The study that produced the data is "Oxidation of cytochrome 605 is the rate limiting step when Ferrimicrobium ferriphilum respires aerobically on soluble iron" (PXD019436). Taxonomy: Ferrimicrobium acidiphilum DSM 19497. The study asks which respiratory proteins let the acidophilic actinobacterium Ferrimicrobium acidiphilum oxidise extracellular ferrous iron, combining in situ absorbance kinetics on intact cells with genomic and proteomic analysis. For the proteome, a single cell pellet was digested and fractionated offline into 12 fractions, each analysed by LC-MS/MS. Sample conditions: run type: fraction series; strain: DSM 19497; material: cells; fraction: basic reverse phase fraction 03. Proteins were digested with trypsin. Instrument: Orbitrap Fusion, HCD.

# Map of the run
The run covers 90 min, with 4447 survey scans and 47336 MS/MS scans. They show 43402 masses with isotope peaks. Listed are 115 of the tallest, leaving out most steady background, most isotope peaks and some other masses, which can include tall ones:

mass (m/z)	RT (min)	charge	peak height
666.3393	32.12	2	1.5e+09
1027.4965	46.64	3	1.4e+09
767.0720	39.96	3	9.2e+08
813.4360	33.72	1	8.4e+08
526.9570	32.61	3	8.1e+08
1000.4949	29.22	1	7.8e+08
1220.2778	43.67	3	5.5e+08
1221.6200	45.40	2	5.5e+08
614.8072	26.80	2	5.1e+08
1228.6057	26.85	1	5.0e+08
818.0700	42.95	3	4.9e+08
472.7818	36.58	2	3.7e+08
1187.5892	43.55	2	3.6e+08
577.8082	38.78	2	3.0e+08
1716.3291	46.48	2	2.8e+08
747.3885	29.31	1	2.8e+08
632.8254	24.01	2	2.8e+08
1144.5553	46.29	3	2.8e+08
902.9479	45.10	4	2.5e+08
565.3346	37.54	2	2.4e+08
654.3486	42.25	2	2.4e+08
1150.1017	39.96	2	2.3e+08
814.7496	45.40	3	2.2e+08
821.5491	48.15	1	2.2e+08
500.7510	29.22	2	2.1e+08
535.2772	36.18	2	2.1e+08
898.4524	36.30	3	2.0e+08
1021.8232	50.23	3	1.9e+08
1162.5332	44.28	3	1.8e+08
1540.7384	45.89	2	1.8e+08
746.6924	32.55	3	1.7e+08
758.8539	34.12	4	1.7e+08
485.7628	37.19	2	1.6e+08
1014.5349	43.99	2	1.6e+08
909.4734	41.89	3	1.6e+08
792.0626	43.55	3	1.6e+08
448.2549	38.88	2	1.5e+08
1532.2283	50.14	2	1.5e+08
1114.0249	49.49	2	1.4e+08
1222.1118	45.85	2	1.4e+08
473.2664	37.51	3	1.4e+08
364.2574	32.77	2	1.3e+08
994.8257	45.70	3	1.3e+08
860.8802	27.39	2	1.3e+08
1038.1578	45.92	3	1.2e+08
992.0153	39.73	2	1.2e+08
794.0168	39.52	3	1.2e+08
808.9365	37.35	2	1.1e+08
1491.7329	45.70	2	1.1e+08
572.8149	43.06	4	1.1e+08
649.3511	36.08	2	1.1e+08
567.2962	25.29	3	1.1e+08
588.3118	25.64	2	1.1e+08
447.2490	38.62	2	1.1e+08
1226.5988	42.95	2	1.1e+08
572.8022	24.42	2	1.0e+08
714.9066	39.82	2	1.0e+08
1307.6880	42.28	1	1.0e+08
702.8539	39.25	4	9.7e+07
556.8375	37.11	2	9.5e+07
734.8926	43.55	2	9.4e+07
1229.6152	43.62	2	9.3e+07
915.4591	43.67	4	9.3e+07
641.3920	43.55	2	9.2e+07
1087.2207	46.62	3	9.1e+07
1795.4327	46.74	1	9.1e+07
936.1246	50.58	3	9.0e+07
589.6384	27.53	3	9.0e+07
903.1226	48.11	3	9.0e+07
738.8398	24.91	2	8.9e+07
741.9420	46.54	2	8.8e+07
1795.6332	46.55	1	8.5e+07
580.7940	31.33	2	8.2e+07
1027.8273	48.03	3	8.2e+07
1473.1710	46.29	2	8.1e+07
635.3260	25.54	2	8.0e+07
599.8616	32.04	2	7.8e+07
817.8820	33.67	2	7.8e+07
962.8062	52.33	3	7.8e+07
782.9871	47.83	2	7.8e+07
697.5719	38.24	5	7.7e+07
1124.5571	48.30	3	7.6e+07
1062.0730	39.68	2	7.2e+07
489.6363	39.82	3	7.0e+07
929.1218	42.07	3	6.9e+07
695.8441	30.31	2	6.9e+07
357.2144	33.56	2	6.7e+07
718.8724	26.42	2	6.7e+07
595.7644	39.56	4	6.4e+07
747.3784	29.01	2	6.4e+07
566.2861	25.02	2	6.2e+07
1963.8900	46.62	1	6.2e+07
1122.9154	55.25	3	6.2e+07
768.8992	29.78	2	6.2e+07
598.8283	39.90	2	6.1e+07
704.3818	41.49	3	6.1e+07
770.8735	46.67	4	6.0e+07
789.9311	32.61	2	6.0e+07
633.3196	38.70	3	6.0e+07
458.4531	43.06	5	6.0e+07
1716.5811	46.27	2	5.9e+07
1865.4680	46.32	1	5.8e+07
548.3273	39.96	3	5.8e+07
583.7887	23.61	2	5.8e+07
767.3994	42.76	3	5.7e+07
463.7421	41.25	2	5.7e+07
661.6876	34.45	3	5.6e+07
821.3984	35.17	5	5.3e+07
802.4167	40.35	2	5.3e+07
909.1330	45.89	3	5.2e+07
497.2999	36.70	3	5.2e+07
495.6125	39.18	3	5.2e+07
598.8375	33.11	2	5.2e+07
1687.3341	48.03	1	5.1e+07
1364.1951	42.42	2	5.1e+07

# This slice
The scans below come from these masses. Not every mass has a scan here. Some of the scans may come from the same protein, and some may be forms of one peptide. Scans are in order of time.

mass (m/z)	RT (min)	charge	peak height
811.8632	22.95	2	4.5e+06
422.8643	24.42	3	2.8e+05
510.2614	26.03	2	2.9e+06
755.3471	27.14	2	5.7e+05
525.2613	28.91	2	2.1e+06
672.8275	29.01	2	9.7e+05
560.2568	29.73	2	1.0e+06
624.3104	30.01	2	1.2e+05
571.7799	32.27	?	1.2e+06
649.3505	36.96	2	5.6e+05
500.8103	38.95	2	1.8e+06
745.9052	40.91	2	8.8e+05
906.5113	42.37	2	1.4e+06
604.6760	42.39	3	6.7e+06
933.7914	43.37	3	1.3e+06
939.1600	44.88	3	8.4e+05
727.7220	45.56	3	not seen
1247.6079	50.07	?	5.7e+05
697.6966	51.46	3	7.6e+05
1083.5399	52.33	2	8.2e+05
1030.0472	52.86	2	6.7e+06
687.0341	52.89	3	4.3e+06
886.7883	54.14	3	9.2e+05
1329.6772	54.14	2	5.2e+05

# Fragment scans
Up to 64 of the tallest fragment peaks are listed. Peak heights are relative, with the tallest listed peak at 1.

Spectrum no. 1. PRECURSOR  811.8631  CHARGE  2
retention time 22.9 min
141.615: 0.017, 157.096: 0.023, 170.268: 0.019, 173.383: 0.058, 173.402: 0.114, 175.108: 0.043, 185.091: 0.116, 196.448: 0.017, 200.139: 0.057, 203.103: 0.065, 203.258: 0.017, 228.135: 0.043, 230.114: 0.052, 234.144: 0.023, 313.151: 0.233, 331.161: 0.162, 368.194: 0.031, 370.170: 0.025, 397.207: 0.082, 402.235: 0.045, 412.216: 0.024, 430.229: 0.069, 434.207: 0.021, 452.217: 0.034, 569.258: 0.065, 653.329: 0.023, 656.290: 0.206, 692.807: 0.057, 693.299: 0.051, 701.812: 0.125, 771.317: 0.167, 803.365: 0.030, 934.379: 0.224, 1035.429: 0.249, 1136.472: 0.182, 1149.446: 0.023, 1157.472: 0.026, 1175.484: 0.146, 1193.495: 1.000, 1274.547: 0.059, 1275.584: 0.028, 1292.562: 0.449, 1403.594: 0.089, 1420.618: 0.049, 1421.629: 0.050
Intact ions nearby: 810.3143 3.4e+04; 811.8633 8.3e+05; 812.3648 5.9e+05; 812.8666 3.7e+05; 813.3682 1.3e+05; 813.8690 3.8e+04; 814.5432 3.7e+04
Potential peptides: {"TTQVGTTYDSGDYSK": 0.99}
Matched peaks: 157.096 (int VG), 175.108 (a2), 185.091 (b2-H2O), 200.139 (int QV-CO), 203.103 (b2), 228.135 (int QV), 230.114 (int TQ), 234.144 (y2), 313.151 (b3-H2O), 331.161 (b3), 397.207 (y3), 402.235 (a4), 412.216 (b4-H2O), 430.229 (b4), 569.258 (y5), 656.290 (y6), 701.812 (y13-H2O^2+), 771.317 (y7), 934.379 (y8), 1035.429 (y9), 1136.472 (y10), 1175.484 (y11-H2O), 1193.495 (y11), 1274.547 (y12-H2O), 1292.562 (y12), 1403.594 (y13-NH3), 1420.618 (y13), 1421.629 (y13 isotope)

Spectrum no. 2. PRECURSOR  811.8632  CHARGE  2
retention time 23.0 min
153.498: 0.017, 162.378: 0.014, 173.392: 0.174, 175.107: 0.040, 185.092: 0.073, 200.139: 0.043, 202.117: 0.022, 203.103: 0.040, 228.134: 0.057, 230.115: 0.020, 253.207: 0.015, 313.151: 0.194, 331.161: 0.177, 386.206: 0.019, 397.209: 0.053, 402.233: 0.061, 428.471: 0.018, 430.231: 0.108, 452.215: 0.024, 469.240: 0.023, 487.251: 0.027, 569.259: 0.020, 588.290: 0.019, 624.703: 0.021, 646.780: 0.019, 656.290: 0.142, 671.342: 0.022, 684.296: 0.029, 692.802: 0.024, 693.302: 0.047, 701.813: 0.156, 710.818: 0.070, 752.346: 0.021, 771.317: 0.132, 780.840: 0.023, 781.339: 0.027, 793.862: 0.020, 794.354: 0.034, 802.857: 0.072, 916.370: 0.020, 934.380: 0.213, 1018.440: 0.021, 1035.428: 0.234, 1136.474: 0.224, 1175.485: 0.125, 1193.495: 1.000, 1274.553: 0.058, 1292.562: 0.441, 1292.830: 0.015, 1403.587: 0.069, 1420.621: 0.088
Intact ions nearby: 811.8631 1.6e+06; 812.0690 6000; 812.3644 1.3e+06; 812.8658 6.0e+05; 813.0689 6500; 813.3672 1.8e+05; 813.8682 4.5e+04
The same precursor as scan 1 and at about the same time. Shared peaks include that scan's y6, y7, y8, y9, y10, y11, y12 and y13.
Potential peptides: {"TTQVGTTYDSGDYSK": 0.99}
Matched peaks: 175.107 (a2), 185.092 (b2-H2O), 200.139 (int QV-CO), 202.117 (int TQ-CO), 203.103 (b2), 228.134 (int QV), 230.115 (int TQ), 313.151 (b3-H2O), 331.161 (b3), 386.206 (int TQVG), 397.209 (y3), 402.233 (a4), 430.231 (b4), 469.240 (b5-H2O), 487.251 (b5), 569.259 (y5), 646.780 (y12^2+), 656.290 (y6), 671.342 (b7-H2O), 701.813 (y13-H2O^2+), 710.818 (y13^2+), 771.317 (y7), 802.857 (prec-H2O^2+), 916.370 (y8-H2O), 934.380 (y8), 1035.428 (y9), 1136.474 (y10), 1175.485 (y11-H2O), 1193.495 (y11), 1274.553 (y12-H2O), 1292.562 (y12), 1403.587 (y13-NH3), 1420.621 (y13)

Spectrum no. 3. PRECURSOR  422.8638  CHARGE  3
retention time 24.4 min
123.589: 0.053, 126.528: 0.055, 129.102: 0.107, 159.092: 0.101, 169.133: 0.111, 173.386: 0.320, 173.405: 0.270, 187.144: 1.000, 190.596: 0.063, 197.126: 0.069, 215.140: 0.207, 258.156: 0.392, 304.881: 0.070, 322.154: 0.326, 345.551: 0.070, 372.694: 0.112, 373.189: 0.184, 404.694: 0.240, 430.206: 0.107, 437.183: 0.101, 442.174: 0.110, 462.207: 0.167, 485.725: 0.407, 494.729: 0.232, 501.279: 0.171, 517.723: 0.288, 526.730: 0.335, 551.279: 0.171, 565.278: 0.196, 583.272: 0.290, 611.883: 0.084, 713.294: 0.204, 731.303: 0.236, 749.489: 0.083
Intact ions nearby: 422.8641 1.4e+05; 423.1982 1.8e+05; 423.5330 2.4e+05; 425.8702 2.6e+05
Potential peptides: {"TLEDGWKDM[+15.9949]R": 0.99}
Matched peaks: 159.092 (imm. W), 187.144 (a2), 215.140 (b2), 258.156 (y2-CH4SO), 322.154 (y2), 372.694 (y6-CH4SO^2+), 404.694 (y6^2+), 430.206 (y7-CH4SO^2+), 437.183 (y3), 462.207 (y7^2+), 494.729 (y8-CH4SO^2+), 501.279 (y4-CH4SO), 517.723 (y8-H2O^2+), 526.730 (y8^2+), 565.278 (y4), 583.272 (y9^2+)

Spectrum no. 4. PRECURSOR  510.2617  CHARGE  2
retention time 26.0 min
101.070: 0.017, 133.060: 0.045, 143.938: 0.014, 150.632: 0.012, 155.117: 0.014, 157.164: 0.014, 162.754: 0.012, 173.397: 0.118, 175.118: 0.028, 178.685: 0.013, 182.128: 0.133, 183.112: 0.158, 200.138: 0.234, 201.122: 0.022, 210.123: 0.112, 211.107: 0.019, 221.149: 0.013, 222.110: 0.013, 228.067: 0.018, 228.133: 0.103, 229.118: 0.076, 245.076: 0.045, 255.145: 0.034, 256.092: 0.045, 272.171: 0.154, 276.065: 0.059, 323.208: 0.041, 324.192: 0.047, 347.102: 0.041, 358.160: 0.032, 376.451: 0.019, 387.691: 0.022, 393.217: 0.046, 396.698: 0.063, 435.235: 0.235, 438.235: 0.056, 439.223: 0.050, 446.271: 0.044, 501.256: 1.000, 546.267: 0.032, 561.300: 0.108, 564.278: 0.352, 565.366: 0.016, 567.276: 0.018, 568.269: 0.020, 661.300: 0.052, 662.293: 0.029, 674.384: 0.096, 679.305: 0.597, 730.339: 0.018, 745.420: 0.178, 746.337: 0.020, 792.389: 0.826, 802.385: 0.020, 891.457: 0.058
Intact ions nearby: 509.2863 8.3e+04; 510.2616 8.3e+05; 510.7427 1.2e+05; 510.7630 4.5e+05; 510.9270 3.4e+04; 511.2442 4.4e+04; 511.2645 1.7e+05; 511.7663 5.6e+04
Potential peptides: {"QVLDEYPR": 0.99}
Matched peaks: 101.070 (a1), 175.118 (y1), 200.138 (a2), 201.122 (int LD-CO), 210.123 (b2-H2O), 211.107 (b2-NH3), 228.133 (b2), 229.118 (int LD), 245.076 (int DE), 255.145 (y2-NH3), 272.171 (y2), 323.208 (b3-H2O), 324.192 (b3-NH3), 358.160 (int LDE), 387.691 (y6-H2O^2+), 396.698 (y6^2+), 435.235 (y3), 438.235 (b4-H2O), 439.223 (b4-NH3), 501.256 (prec-H2O^2+), 546.267 (y4-H2O), 564.278 (y4), 567.276 (b5-H2O), 661.300 (y5-H2O), 679.305 (y5), 730.339 (b6-H2O), 792.389 (y6), 891.457 (y7)

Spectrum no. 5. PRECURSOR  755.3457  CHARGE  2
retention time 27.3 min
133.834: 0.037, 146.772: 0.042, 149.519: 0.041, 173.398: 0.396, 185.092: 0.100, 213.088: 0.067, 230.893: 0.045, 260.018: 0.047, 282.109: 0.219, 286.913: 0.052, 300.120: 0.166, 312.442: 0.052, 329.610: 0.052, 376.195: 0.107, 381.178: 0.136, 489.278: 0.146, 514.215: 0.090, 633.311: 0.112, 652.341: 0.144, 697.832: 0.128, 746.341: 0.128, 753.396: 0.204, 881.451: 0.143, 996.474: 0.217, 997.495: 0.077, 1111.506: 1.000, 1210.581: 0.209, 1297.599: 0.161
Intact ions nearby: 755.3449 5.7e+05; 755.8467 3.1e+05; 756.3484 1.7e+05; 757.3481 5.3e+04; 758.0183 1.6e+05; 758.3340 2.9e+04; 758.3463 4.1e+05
Potential peptides: {"DPSVDDQTYLNSR": 0.99}
Matched peaks: 185.092 (a2), 213.088 (b2), 282.109 (b3-H2O), 300.120 (b3), 376.195 (y3), 381.178 (b4-H2O), 489.278 (y4), 514.215 (b5), 652.341 (y5), 697.832 (y12^2+), 746.341 (prec-H2O^2+), 753.396 (y6), 881.451 (y7), 996.474 (y8), 1111.506 (y9), 1210.581 (y10), 1297.599 (y11)

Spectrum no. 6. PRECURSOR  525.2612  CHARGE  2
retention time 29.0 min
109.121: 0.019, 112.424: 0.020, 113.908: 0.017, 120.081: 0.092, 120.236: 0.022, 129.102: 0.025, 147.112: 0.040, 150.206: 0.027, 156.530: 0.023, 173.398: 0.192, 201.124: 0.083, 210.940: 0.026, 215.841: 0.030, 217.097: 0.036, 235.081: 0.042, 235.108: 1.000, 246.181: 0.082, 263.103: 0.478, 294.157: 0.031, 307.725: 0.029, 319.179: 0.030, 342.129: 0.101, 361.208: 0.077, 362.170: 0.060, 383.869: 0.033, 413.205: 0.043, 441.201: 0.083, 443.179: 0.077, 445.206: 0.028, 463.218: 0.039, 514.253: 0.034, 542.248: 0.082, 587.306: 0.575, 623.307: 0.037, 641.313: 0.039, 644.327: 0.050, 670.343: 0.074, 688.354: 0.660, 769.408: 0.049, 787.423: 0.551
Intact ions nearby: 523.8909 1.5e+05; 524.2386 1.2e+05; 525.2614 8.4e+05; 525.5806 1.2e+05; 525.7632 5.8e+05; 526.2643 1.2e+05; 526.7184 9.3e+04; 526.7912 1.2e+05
Potential peptides: {"DFVTPEDVK": 0.99}
Matched peaks: 120.081 (imm. F), 129.102 (y1-H2O), 147.112 (y1), 201.124 (int VT), 235.108 (a2), 246.181 (y2), 263.103 (b2), 294.157 (y5^2+), 342.129 (int PED), 361.208 (y3), 362.170 (b3), 441.201 (int PEDV), 443.179 (int TPED), 445.206 (b4-H2O), 463.218 (b4), 587.306 (y5), 670.343 (y6-H2O), 688.354 (y6), 769.408 (y7-H2O), 787.423 (y7)

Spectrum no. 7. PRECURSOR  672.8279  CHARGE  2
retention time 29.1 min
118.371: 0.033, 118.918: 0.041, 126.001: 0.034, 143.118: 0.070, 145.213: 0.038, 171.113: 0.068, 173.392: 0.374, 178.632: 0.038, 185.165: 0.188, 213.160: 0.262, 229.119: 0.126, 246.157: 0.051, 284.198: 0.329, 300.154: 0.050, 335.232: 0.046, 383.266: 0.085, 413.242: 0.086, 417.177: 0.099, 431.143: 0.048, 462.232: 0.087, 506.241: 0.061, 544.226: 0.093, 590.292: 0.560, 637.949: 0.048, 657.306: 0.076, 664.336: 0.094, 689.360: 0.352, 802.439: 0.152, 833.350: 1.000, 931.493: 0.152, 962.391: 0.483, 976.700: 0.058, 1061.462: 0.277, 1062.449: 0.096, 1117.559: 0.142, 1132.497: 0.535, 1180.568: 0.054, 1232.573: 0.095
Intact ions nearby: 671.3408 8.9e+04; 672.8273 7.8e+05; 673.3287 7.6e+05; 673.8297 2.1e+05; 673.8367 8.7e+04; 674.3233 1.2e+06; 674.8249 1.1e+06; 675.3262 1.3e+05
Potential peptides: {"VLAVEPDDEMAR": 0.99}
Matched peaks: 143.118 (int AV-CO), 171.113 (int AV), 185.165 (a2), 213.160 (b2), 246.157 (y2), 284.198 (b3), 300.154 (int AVE), 383.266 (b4), 413.242 (int LAVE), 417.177 (y7^2+), 506.241 (y4), 833.350 (y7), 962.391 (y8), 1061.462 (y9), 1132.497 (y10)
Apparently also in the isolation window: IDGEELVGASEAR/2 at m/z 673.33, with 229.119 (b2), 462.232 (y4), 544.226 (b5), 590.292 (y6), 689.360 (y7), 802.439 (y8), 931.493 (y9), 1117.559 (y11), 1232.573 (y12)

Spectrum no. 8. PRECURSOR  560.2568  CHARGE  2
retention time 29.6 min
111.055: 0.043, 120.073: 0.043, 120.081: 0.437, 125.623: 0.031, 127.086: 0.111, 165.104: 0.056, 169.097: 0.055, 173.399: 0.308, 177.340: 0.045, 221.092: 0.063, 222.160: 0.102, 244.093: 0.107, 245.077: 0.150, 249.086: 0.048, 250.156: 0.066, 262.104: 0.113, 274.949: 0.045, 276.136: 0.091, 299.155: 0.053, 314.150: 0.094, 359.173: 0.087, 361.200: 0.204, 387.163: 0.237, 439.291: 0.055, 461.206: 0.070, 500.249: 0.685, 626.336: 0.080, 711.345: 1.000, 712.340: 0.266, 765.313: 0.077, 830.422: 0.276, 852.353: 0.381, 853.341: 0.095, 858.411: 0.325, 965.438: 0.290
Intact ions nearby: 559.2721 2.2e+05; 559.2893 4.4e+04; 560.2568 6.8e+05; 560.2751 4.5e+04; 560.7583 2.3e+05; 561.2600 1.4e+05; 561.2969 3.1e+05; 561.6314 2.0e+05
Potential peptides: {"RDDLPNFQD": 0.99}
Matched peaks: 120.081 (imm. F), 244.093 (y2-H2O), 245.077 (y2-NH3), 262.104 (y2), 276.136 (int FQ), 299.155 (b5^2+), 359.173 (a3), 387.163 (b3), 500.249 (b4), 711.345 (b6), 830.422 (a7), 858.411 (b7)

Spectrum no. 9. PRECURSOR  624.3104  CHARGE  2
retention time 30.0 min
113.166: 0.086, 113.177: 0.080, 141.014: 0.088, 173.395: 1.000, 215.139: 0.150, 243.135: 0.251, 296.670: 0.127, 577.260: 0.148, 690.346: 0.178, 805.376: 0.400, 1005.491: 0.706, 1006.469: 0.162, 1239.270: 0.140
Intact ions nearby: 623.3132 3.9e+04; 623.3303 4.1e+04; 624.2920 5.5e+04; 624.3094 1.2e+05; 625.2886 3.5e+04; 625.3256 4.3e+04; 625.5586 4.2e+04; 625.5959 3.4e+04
Potential peptides: {"IESIDISDAER": 0.90}
Matched peaks: 215.139 (a2), 243.135 (b2), 577.260 (y5), 690.346 (y6), 805.376 (y7), 1005.491 (y9)

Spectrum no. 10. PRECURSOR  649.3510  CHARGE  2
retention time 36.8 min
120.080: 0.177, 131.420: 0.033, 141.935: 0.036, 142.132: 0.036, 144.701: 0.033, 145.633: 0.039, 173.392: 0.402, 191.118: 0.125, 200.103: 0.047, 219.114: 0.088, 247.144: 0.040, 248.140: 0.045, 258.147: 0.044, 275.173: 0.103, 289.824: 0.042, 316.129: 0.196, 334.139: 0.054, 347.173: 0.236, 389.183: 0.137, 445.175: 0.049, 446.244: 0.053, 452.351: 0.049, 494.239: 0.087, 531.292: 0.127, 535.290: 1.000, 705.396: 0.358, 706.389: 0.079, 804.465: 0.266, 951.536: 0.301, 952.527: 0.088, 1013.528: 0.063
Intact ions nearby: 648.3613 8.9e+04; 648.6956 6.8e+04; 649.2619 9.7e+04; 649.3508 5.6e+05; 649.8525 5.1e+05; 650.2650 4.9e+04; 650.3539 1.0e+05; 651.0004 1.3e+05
Potential peptides: {"FAQFVGIPYQK": 0.99}
Matched peaks: 120.080 (imm. F), 191.118 (a2), 200.103 (int AQ), 219.114 (b2), 247.144 (int FV), 258.147 (y2-NH3), 275.173 (y2), 347.173 (b3), 389.183 (int PYQ), 446.244 (int AQFV), 494.239 (b4), 535.290 (y4), 705.396 (y6), 804.465 (y7), 951.536 (y8)

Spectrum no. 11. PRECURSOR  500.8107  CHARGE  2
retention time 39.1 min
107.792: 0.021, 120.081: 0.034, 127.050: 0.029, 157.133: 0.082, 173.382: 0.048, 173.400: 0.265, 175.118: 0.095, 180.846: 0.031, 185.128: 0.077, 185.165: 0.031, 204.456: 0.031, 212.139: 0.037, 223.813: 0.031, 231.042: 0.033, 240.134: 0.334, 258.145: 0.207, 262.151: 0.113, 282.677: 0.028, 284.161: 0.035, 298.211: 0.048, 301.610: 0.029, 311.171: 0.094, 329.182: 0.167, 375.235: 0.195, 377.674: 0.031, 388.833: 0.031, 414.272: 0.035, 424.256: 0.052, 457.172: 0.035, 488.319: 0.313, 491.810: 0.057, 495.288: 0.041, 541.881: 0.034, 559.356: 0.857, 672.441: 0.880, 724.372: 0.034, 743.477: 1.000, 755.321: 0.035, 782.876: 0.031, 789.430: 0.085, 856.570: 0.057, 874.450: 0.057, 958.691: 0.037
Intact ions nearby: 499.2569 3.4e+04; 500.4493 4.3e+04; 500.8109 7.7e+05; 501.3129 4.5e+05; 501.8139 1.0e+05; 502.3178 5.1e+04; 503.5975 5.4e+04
Potential peptides: {"GSIALALLSR": 0.99}
Matched peaks: 127.050 (b2-H2O), 157.133 (int IA-CO), 175.118 (y1), 185.128 (int IA), 240.134 (b3-H2O), 258.145 (b3), 262.151 (y2), 298.211 (int IAL), 311.171 (b4-H2O), 329.182 (b4), 375.235 (y3), 424.256 (b5-H2O), 488.319 (y4), 491.810 (prec-H2O^2+), 495.288 (b6-H2O), 559.356 (y5), 672.441 (y6), 743.477 (y7)

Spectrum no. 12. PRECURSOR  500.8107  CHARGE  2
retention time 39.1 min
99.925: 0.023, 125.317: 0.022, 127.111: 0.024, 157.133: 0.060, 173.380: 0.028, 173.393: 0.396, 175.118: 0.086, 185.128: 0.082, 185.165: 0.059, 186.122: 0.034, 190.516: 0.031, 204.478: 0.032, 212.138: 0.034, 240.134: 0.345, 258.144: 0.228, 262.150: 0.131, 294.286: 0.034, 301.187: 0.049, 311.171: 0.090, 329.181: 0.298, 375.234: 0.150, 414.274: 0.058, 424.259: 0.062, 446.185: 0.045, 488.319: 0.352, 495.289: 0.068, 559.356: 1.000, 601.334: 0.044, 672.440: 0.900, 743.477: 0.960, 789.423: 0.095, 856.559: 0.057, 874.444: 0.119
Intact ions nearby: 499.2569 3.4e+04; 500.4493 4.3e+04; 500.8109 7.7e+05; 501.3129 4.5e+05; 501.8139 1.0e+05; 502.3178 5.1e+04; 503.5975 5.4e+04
The same precursor as scan 11 and at about the same time. Recurring here: that scan's b4, y1, y2, y3, y4, y5, y6 and y7.
Potential peptides: {"GSIALALLSR": 0.99}
Matched peaks: 157.133 (int IA-CO), 175.118 (y1), 185.128 (int IA), 240.134 (b3-H2O), 258.144 (b3), 262.150 (y2), 301.187 (a4), 311.171 (b4-H2O), 329.181 (b4), 375.234 (y3), 424.259 (b5-H2O), 488.319 (y4), 495.289 (b6-H2O), 559.356 (y5), 672.440 (y6), 743.477 (y7), 856.559 (y8)

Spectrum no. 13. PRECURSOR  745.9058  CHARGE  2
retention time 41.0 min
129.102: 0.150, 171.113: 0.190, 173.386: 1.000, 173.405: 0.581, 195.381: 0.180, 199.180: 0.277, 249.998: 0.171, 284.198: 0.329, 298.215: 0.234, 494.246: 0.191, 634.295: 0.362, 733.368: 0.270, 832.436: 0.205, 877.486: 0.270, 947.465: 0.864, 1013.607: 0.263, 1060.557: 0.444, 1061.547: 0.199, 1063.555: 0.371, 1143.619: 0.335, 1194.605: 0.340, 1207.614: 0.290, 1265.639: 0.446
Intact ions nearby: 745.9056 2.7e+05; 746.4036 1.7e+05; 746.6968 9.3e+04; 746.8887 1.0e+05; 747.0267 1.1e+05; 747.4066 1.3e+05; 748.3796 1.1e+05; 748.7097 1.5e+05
Potential peptides: {"AVLFLDVVRPM[+15.9949]SGA": 0.95}
Matched peaks: 171.113 (b2), 284.198 (b3), 634.295 (y6), 733.368 (y7), 832.436 (y8), 947.465 (y9), 1013.607 (b9), 1060.557 (y10), 1143.619 (y11-CH4SO), 1207.614 (y11)

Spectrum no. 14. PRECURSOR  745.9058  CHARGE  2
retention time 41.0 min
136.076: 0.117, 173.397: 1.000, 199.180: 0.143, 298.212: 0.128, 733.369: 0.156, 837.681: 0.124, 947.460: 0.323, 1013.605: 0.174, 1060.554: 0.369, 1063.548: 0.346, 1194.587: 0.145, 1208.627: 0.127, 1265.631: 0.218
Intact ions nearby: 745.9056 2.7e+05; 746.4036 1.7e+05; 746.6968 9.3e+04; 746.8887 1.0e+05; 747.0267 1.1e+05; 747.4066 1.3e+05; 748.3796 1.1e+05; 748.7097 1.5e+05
The same precursor as scan 13 and at about the same time. Recurring here: that scan's b9, y7, y9 and y10.
Potential peptides: {"AVLFLDVVRPM[+15.9949]SGA": 0.85, "something else": 0.15}
Matched peaks: 733.369 (y7), 947.460 (y9), 1013.605 (b9), 1060.554 (y10)

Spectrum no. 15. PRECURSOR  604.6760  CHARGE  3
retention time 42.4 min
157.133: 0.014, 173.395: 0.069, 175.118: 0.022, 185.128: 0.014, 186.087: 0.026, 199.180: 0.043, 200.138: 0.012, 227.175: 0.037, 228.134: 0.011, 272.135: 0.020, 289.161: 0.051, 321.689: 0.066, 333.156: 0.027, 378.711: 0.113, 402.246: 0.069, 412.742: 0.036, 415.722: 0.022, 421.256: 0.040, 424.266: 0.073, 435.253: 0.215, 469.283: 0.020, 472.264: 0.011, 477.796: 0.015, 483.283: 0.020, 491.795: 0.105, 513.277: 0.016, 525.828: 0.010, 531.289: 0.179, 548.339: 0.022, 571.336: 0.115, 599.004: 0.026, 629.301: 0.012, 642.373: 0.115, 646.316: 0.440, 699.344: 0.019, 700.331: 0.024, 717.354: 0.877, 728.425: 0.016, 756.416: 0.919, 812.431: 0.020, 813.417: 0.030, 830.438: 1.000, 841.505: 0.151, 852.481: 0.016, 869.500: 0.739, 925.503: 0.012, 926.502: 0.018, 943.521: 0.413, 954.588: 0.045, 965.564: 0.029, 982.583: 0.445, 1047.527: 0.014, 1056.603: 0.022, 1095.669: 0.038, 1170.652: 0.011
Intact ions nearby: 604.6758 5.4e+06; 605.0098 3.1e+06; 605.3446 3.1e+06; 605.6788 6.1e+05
Potential peptides: {"RGPIFANILLADELNR": 0.99}
Matched peaks: 157.133 (int LA-CO), 175.118 (y1), 185.128 (int LA), 186.087 (int AN), 199.180 (int IL-CO), 200.138 (int NI-CO), 227.175 (int IL), 228.134 (int NI), 272.135 (y2-NH3), 289.161 (y2), 321.689 (b6^2+), 333.156 (int FAN), 378.711 (b7^2+), 402.246 (y3), 415.722 (y7^2+), 424.266 (b4), 435.253 (b8^2+), 472.264 (y8^2+), 483.283 (b9-NH3^2+), 491.795 (b9^2+), 513.277 (y4-H2O), 531.289 (y4), 548.339 (b10^2+), 571.336 (b5), 599.004 (prec-NH3^3+), 642.373 (b6), 646.316 (y5), 699.344 (y6-H2O), 700.331 (y6-NH3), 717.354 (y6), 728.425 (a7), 756.416 (b7), 812.431 (y7-H2O), 813.417 (y7-NH3), 830.438 (y7), 841.505 (a8), 852.481 (b8-NH3), 869.500 (b8), 925.503 (y8-H2O), 926.502 (y8-NH3), 943.521 (y8), 954.588 (a9), 965.564 (b9-NH3), 982.583 (b9), 1056.603 (y9), 1095.669 (b10), 1170.652 (y10)

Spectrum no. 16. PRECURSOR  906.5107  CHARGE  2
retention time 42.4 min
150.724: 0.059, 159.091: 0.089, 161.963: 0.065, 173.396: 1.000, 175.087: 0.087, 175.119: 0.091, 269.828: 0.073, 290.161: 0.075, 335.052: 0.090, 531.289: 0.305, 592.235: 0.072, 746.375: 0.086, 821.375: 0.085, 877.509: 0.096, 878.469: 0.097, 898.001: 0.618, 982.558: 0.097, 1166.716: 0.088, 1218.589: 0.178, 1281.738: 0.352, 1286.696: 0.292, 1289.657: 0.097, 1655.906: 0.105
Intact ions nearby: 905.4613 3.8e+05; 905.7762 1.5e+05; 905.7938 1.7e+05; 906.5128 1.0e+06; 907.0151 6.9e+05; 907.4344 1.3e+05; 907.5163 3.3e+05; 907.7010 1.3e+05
Potential peptides: {"RGPIFANILLADELNR": 0.90}
Matched peaks: 175.119 (y1), 531.289 (y4), 898.001 (prec-NH3^2+), 1166.716 (b11), 1281.738 (b12), 1655.906 (y15)

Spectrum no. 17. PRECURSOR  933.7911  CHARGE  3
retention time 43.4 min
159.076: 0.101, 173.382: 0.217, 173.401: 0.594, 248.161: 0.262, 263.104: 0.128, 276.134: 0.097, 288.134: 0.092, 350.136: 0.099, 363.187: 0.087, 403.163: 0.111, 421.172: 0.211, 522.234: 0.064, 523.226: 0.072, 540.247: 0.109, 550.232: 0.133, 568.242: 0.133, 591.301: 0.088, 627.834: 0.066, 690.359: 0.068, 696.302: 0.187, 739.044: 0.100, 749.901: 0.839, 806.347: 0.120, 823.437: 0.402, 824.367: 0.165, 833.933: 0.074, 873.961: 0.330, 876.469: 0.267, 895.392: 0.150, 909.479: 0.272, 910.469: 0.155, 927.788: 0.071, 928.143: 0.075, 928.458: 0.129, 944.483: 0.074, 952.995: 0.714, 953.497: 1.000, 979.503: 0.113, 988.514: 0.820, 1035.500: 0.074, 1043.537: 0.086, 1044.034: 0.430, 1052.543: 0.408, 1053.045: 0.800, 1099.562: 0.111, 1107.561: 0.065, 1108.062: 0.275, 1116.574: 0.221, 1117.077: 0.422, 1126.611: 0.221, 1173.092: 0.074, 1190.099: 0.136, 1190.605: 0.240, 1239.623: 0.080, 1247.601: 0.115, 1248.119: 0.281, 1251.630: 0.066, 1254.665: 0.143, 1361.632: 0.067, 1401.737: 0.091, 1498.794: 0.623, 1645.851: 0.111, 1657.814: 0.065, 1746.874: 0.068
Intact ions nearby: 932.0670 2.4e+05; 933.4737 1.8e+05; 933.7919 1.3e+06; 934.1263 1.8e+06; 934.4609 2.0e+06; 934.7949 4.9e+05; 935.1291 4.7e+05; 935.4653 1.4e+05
Potential peptides: {"ASFDFQQASATFPFGAHLSVVEVDTK": 0.99}
Matched peaks: 159.076 (b2), 248.161 (y2), 263.104 (int FD), 276.134 (int FQ), 288.134 (b3-H2O), 350.136 (int SFD), 363.187 (y3), 403.163 (b4-H2O), 421.172 (b4), 540.247 (a5), 550.232 (b5-H2O), 568.242 (b5), 591.301 (y5), 627.834 (y12^2+), 690.359 (y6), 696.302 (b6), 749.901 (y14^2+), 806.347 (b7-H2O), 823.437 (y15^2+), 824.367 (b7), 873.961 (y16^2+), 876.469 (y8), 895.392 (b8), 909.479 (y17^2+), 927.788 (prec-H2O^3+), 944.483 (y18-NH3^2+), 952.995 (y18^2+), 953.497 (y18^2+ isotope), 979.503 (y19-H2O^2+), 988.514 (y19^2+), 1043.537 (y20-H2O^2+), 1044.034 (y20-NH3^2+), 1052.543 (y20^2+), 1053.045 (y20^2+ isotope), 1107.561 (y21-H2O^2+), 1108.062 (y21-NH3^2+), 1116.574 (y21^2+), 1117.077 (y21^2+ isotope), 1126.611 (y10), 1190.099 (y22^2+), 1190.605 (y22^2+ isotope), 1247.601 (y23^2+), 1254.665 (y12), 1401.737 (y13), 1498.794 (y14), 1645.851 (y15)

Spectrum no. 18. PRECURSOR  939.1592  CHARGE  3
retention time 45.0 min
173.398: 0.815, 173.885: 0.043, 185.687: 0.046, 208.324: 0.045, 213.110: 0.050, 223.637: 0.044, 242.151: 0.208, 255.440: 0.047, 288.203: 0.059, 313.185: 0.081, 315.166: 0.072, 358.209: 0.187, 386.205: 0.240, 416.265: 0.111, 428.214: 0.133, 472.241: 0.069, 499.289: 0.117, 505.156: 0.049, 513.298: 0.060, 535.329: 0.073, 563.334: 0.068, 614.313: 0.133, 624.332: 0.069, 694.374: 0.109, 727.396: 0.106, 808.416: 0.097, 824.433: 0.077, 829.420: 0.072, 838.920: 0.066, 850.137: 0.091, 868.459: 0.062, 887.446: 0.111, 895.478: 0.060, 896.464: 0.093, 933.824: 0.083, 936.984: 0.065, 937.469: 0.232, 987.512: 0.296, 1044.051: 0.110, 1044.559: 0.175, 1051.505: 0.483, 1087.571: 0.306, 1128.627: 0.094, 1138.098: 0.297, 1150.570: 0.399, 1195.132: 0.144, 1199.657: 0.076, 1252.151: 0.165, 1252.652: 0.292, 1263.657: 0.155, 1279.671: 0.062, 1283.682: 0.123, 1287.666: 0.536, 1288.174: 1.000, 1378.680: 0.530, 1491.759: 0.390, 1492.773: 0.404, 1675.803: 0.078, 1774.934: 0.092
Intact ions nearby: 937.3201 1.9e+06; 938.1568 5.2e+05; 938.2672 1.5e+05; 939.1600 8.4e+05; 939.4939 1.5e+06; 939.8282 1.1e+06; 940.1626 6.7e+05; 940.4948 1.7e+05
Potential peptides: {"IQADLTSITVVSC[+57.0215]N[+0.9840]LAHTQQVFGIAK": 0.80, "something else": 0.20}
Matched peaks: 242.151 (b2), 313.185 (b3), 428.214 (b4), 535.329 (y5), 624.332 (b6-H2O), 887.446 (y16^2+), 936.984 (y17^2+), 987.512 (y18^2+), 1044.051 (y19^2+), 1044.559 (y19^2+ isotope), 1087.571 (y20^2+), 1128.627 (y10), 1138.098 (y21^2+), 1199.657 (y11), 1252.151 (y23^2+), 1252.652 (y23^2+ isotope), 1287.666 (y24^2+), 1288.174 (y24^2+ isotope)

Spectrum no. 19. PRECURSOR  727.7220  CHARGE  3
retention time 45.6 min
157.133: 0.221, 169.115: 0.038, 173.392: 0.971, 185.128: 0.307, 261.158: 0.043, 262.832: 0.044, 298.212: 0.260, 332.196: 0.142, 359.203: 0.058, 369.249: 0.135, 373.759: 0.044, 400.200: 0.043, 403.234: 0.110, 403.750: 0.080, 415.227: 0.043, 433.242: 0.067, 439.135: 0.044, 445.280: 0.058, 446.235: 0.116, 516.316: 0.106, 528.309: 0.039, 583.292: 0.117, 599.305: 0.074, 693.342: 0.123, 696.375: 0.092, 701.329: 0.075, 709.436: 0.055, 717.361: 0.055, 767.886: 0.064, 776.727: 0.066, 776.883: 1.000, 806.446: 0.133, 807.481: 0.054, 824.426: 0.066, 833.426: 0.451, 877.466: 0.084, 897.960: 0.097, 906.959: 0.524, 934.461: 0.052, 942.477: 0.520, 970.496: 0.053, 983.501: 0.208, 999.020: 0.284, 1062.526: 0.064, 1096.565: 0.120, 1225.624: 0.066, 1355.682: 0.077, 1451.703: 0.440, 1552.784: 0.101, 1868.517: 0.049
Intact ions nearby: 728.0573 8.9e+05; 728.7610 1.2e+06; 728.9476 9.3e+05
Potential peptides: {"AILAFLTPEELSEALHSPSR": 0.99}
Matched peaks: 157.133 (a2), 185.128 (b2), 261.158 (int FL), 298.212 (b3), 332.196 (int LAF), 359.203 (y3), 369.249 (b4), 433.242 (int AFLT), 445.280 (int ILAF), 446.235 (y4), 516.316 (b5), 583.292 (y5), 696.375 (y6), 717.361 (y13-H2O^2+), 776.883 (y14^2+), 824.426 (y15-H2O^2+), 833.426 (y15^2+), 897.960 (y16-H2O^2+), 906.959 (y16^2+), 942.477 (y17^2+), 999.020 (y18^2+), 1096.565 (y10), 1225.624 (y11), 1451.703 (y13)

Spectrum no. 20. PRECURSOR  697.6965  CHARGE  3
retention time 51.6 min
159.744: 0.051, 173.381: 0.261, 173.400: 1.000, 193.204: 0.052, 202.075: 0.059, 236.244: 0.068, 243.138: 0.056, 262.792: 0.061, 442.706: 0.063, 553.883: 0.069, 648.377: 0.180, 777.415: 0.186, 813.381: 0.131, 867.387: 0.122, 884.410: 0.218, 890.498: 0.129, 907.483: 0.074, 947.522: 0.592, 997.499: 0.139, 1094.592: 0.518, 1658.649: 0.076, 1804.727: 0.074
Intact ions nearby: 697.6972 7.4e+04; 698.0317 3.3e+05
Potential peptides: {"EAALNGGEAAIFGLEGW[+31.9898]LLK": 0.35, "something else": 0.65}
Matched peaks: 648.377 (y5), 777.415 (y6), 813.381 (b9), 867.387 (b10-NH3), 884.410 (b10), 890.498 (y7), 947.522 (y8), 997.499 (b11), 1094.592 (y9)

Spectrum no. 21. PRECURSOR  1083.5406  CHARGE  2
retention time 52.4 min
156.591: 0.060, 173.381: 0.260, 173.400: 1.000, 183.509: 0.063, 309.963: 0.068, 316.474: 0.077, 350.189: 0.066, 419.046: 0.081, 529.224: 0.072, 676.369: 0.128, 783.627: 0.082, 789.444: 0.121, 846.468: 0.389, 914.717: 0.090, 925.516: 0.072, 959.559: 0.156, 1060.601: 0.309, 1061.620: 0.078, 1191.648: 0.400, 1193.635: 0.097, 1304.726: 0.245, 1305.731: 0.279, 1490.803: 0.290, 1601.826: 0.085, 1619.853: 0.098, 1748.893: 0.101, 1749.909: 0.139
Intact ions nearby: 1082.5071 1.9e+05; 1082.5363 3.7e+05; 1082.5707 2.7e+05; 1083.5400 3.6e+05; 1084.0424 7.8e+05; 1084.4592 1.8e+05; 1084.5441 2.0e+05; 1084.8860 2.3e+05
Potential peptides: {"SSGSVEEWLMTLGITTGEIR": 0.99}
Matched peaks: 529.224 (b6-H2O), 676.369 (y6), 789.444 (y7), 846.468 (y8), 959.559 (y9), 1060.601 (y10), 1191.648 (y11), 1304.726 (y12), 1305.731 (y12 isotope), 1490.803 (y13), 1601.826 (y14-H2O), 1619.853 (y14), 1748.893 (y15), 1749.909 (y15 isotope)

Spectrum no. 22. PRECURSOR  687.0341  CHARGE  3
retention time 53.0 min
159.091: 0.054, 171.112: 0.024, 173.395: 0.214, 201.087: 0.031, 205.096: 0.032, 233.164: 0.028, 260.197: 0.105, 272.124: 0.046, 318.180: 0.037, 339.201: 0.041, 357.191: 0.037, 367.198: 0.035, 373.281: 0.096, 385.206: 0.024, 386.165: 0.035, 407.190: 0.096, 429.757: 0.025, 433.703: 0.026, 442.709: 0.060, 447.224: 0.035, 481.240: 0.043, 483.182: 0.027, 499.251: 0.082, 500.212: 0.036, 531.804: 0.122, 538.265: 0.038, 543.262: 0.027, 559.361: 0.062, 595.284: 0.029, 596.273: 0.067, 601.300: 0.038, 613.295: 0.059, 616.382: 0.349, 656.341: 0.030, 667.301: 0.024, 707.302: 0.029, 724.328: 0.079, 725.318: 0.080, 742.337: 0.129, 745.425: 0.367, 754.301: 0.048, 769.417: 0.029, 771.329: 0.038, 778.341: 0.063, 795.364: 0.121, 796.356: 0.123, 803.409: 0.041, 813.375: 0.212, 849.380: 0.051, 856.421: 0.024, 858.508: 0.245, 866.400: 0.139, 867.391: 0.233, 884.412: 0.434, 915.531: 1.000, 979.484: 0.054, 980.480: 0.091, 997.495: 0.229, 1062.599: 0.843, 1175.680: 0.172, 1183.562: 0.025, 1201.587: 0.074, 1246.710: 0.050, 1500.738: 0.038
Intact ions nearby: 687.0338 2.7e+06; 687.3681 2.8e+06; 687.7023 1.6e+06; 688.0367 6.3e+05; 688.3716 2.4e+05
Potential peptides: {"EAALNGGEAAIFGLEGWLLK": 0.99}
Matched peaks: 159.091 (imm. W), 171.112 (int GL), 201.087 (b2), 205.096 (int FG), 260.197 (y2), 272.124 (b3), 318.180 (int IFG), 357.191 (int GWL), 367.198 (b4-H2O), 373.281 (y3), 385.206 (b4), 429.757 (y7^2+), 447.224 (int FGLE), 481.240 (b5-H2O), 499.251 (b5), 531.804 (y9^2+), 538.265 (b6-H2O), 559.361 (y4), 595.284 (b7-H2O), 596.273 (b7-NH3), 613.295 (b7), 616.382 (y5), 724.328 (b8-H2O), 742.337 (b8), 745.425 (y6), 795.364 (b9-H2O), 813.375 (b9), 856.421 (a10), 858.508 (y7), 866.400 (b10-H2O), 867.391 (b10-NH3), 884.412 (b10), 915.531 (y8), 979.484 (b11-H2O), 997.495 (b11), 1062.599 (y9), 1175.680 (y10), 1201.587 (b13), 1246.710 (y11), 1500.738 (b16)

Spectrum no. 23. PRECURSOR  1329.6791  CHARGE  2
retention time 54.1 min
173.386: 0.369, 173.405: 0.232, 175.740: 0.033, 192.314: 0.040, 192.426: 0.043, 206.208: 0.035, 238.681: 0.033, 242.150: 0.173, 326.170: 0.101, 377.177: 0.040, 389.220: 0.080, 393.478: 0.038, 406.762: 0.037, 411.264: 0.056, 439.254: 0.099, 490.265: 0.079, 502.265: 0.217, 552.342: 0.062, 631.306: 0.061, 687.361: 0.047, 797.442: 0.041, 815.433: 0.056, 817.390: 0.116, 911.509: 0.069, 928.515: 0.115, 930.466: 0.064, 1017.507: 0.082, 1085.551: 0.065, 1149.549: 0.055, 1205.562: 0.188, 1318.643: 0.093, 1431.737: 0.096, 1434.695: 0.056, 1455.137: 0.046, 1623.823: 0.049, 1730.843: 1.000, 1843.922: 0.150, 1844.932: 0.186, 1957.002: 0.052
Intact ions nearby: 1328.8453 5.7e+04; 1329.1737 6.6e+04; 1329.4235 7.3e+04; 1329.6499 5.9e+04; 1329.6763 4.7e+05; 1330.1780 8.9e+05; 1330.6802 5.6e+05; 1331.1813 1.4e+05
Potential peptides: {"IQFTPDLLPSDIIGMSIWEPETR": 0.99}
Matched peaks: 242.150 (b2), 326.170 (int PDL), 389.220 (b3), 439.254 (int PDLL), 490.265 (b4), 502.265 (y4), 631.306 (y5), 815.433 (b7), 817.390 (y6), 928.515 (b8), 930.466 (y7), 1017.507 (y8), 1205.562 (y10), 1318.643 (y11), 1431.737 (y12), 1623.823 (b15-H2O), 1730.843 (y15), 1843.922 (y16), 1844.932 (y16 isotope), 1957.002 (y17)

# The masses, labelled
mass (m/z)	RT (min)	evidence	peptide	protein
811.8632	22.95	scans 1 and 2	TTQVGTTYDSGDYSK	cutL4
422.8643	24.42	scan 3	TLEDGWKDM[+15.9949]R	Aspartyl/asparaginyl beta-hydroxylase (A0A0D8FS92)
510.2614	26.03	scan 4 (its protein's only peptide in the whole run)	QVLDEYPR	aroB (rests on one peptide)
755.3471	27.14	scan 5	DPSVDDQTYLNSR	iphP1
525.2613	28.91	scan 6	DFVTPEDVK	ATPase family associated with various cellular activities (AAA) (A0A0D8FXS8)
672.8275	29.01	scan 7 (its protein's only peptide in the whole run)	VLAVEPDDEMAR	yrrT (rests on one peptide)
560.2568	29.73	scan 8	RDDLPNFQD	Aspartyl/asparaginyl beta-hydroxylase (A0A0D8FS92)
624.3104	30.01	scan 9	IESIDISDAER	cutL4
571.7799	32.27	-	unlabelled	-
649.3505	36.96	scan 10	FAQFVGIPYQK	Septum formation-related domain-containing protein (A0A0D8FRB0)
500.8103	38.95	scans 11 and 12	GSIALALLSR	ATPase family associated with various cellular activities (AAA) (A0A0D8FXS8)
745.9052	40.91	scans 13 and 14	AVLFLDVVRPM[+15.9949]SGA	Aspartyl/asparaginyl beta-hydroxylase (A0A0D8FS92)
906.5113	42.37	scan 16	RGPIFANILLADELNR	ATPase family associated with various cellular activities (AAA) (A0A0D8FXS8)
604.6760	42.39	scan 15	RGPIFANILLADELNR	ATPase family associated with various cellular activities (AAA) (A0A0D8FXS8)
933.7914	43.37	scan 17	ASFDFQQASATFPFGAHLSVVEVDTK	cutL4
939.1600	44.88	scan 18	IQADLTSITVVSC[+57.0215]N[+0.9840]LAHTQQVFGIAK (uncertain)	Septum formation-related domain-containing protein (A0A0D8FRB0), if the peptide is right
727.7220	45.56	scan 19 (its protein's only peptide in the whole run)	AILAFLTPEELSEALHSPSR	pcaR (rests on one peptide)
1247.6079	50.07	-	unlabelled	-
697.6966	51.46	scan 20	EAALNGGEAAIFGLEGW[+31.9898]LLK (only a guess)	Aspartyl/asparaginyl beta-hydroxylase (A0A0D8FS92), if the peptide is right
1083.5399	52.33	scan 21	SSGSVEEWLMTLGITTGEIR	iphP1
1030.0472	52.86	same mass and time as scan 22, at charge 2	EAALNGGEAAIFGLEGWLLK	Aspartyl/asparaginyl beta-hydroxylase (A0A0D8FS92)
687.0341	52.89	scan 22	EAALNGGEAAIFGLEGWLLK	Aspartyl/asparaginyl beta-hydroxylase (A0A0D8FS92)
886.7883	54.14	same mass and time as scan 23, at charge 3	IQFTPDLLPSDIIGMSIWEPETR	ATPase family associated with various cellular activities (AAA) (A0A0D8FXS8)
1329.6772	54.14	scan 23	IQFTPDLLPSDIIGMSIWEPETR	ATPase family associated with various cellular activities (AAA) (A0A0D8FXS8)

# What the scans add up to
- Scans 1, 2, 9 and 17: 3 peptides of Carbon monoxide dehydrogenase large chain (cutL4, A0A0D8FQ56). These scans cover residues 49-59, 401-415 and 598-623 of its 792 residues.
- Scans 3, 8, 13, 14 and 22: 4 peptides of Aspartyl/asparaginyl beta-hydroxylase (FEAC_21390, A0A0D8FS92). These scans cover residues 32-51, 71-80, 90-98 and 220-233 of its 271 residues. Scan 20 may belong here too.
- Scans 5 and 21: 2 peptides of Tyrosine-protein phosphatase (iphP1, A0A0D8FT30). These scans cover residues 103-115 and 225-244 of its 257 residues.
- Scans 6, 11, 12, 15, 16 and 23: 4 peptides of ATPase family associated with various cellular activities (AAA) (FEAC_03280, A0A0D8FXS8). These scans cover residues 71-93, 99-114, 251-260 and 269-277 of its 325 residues.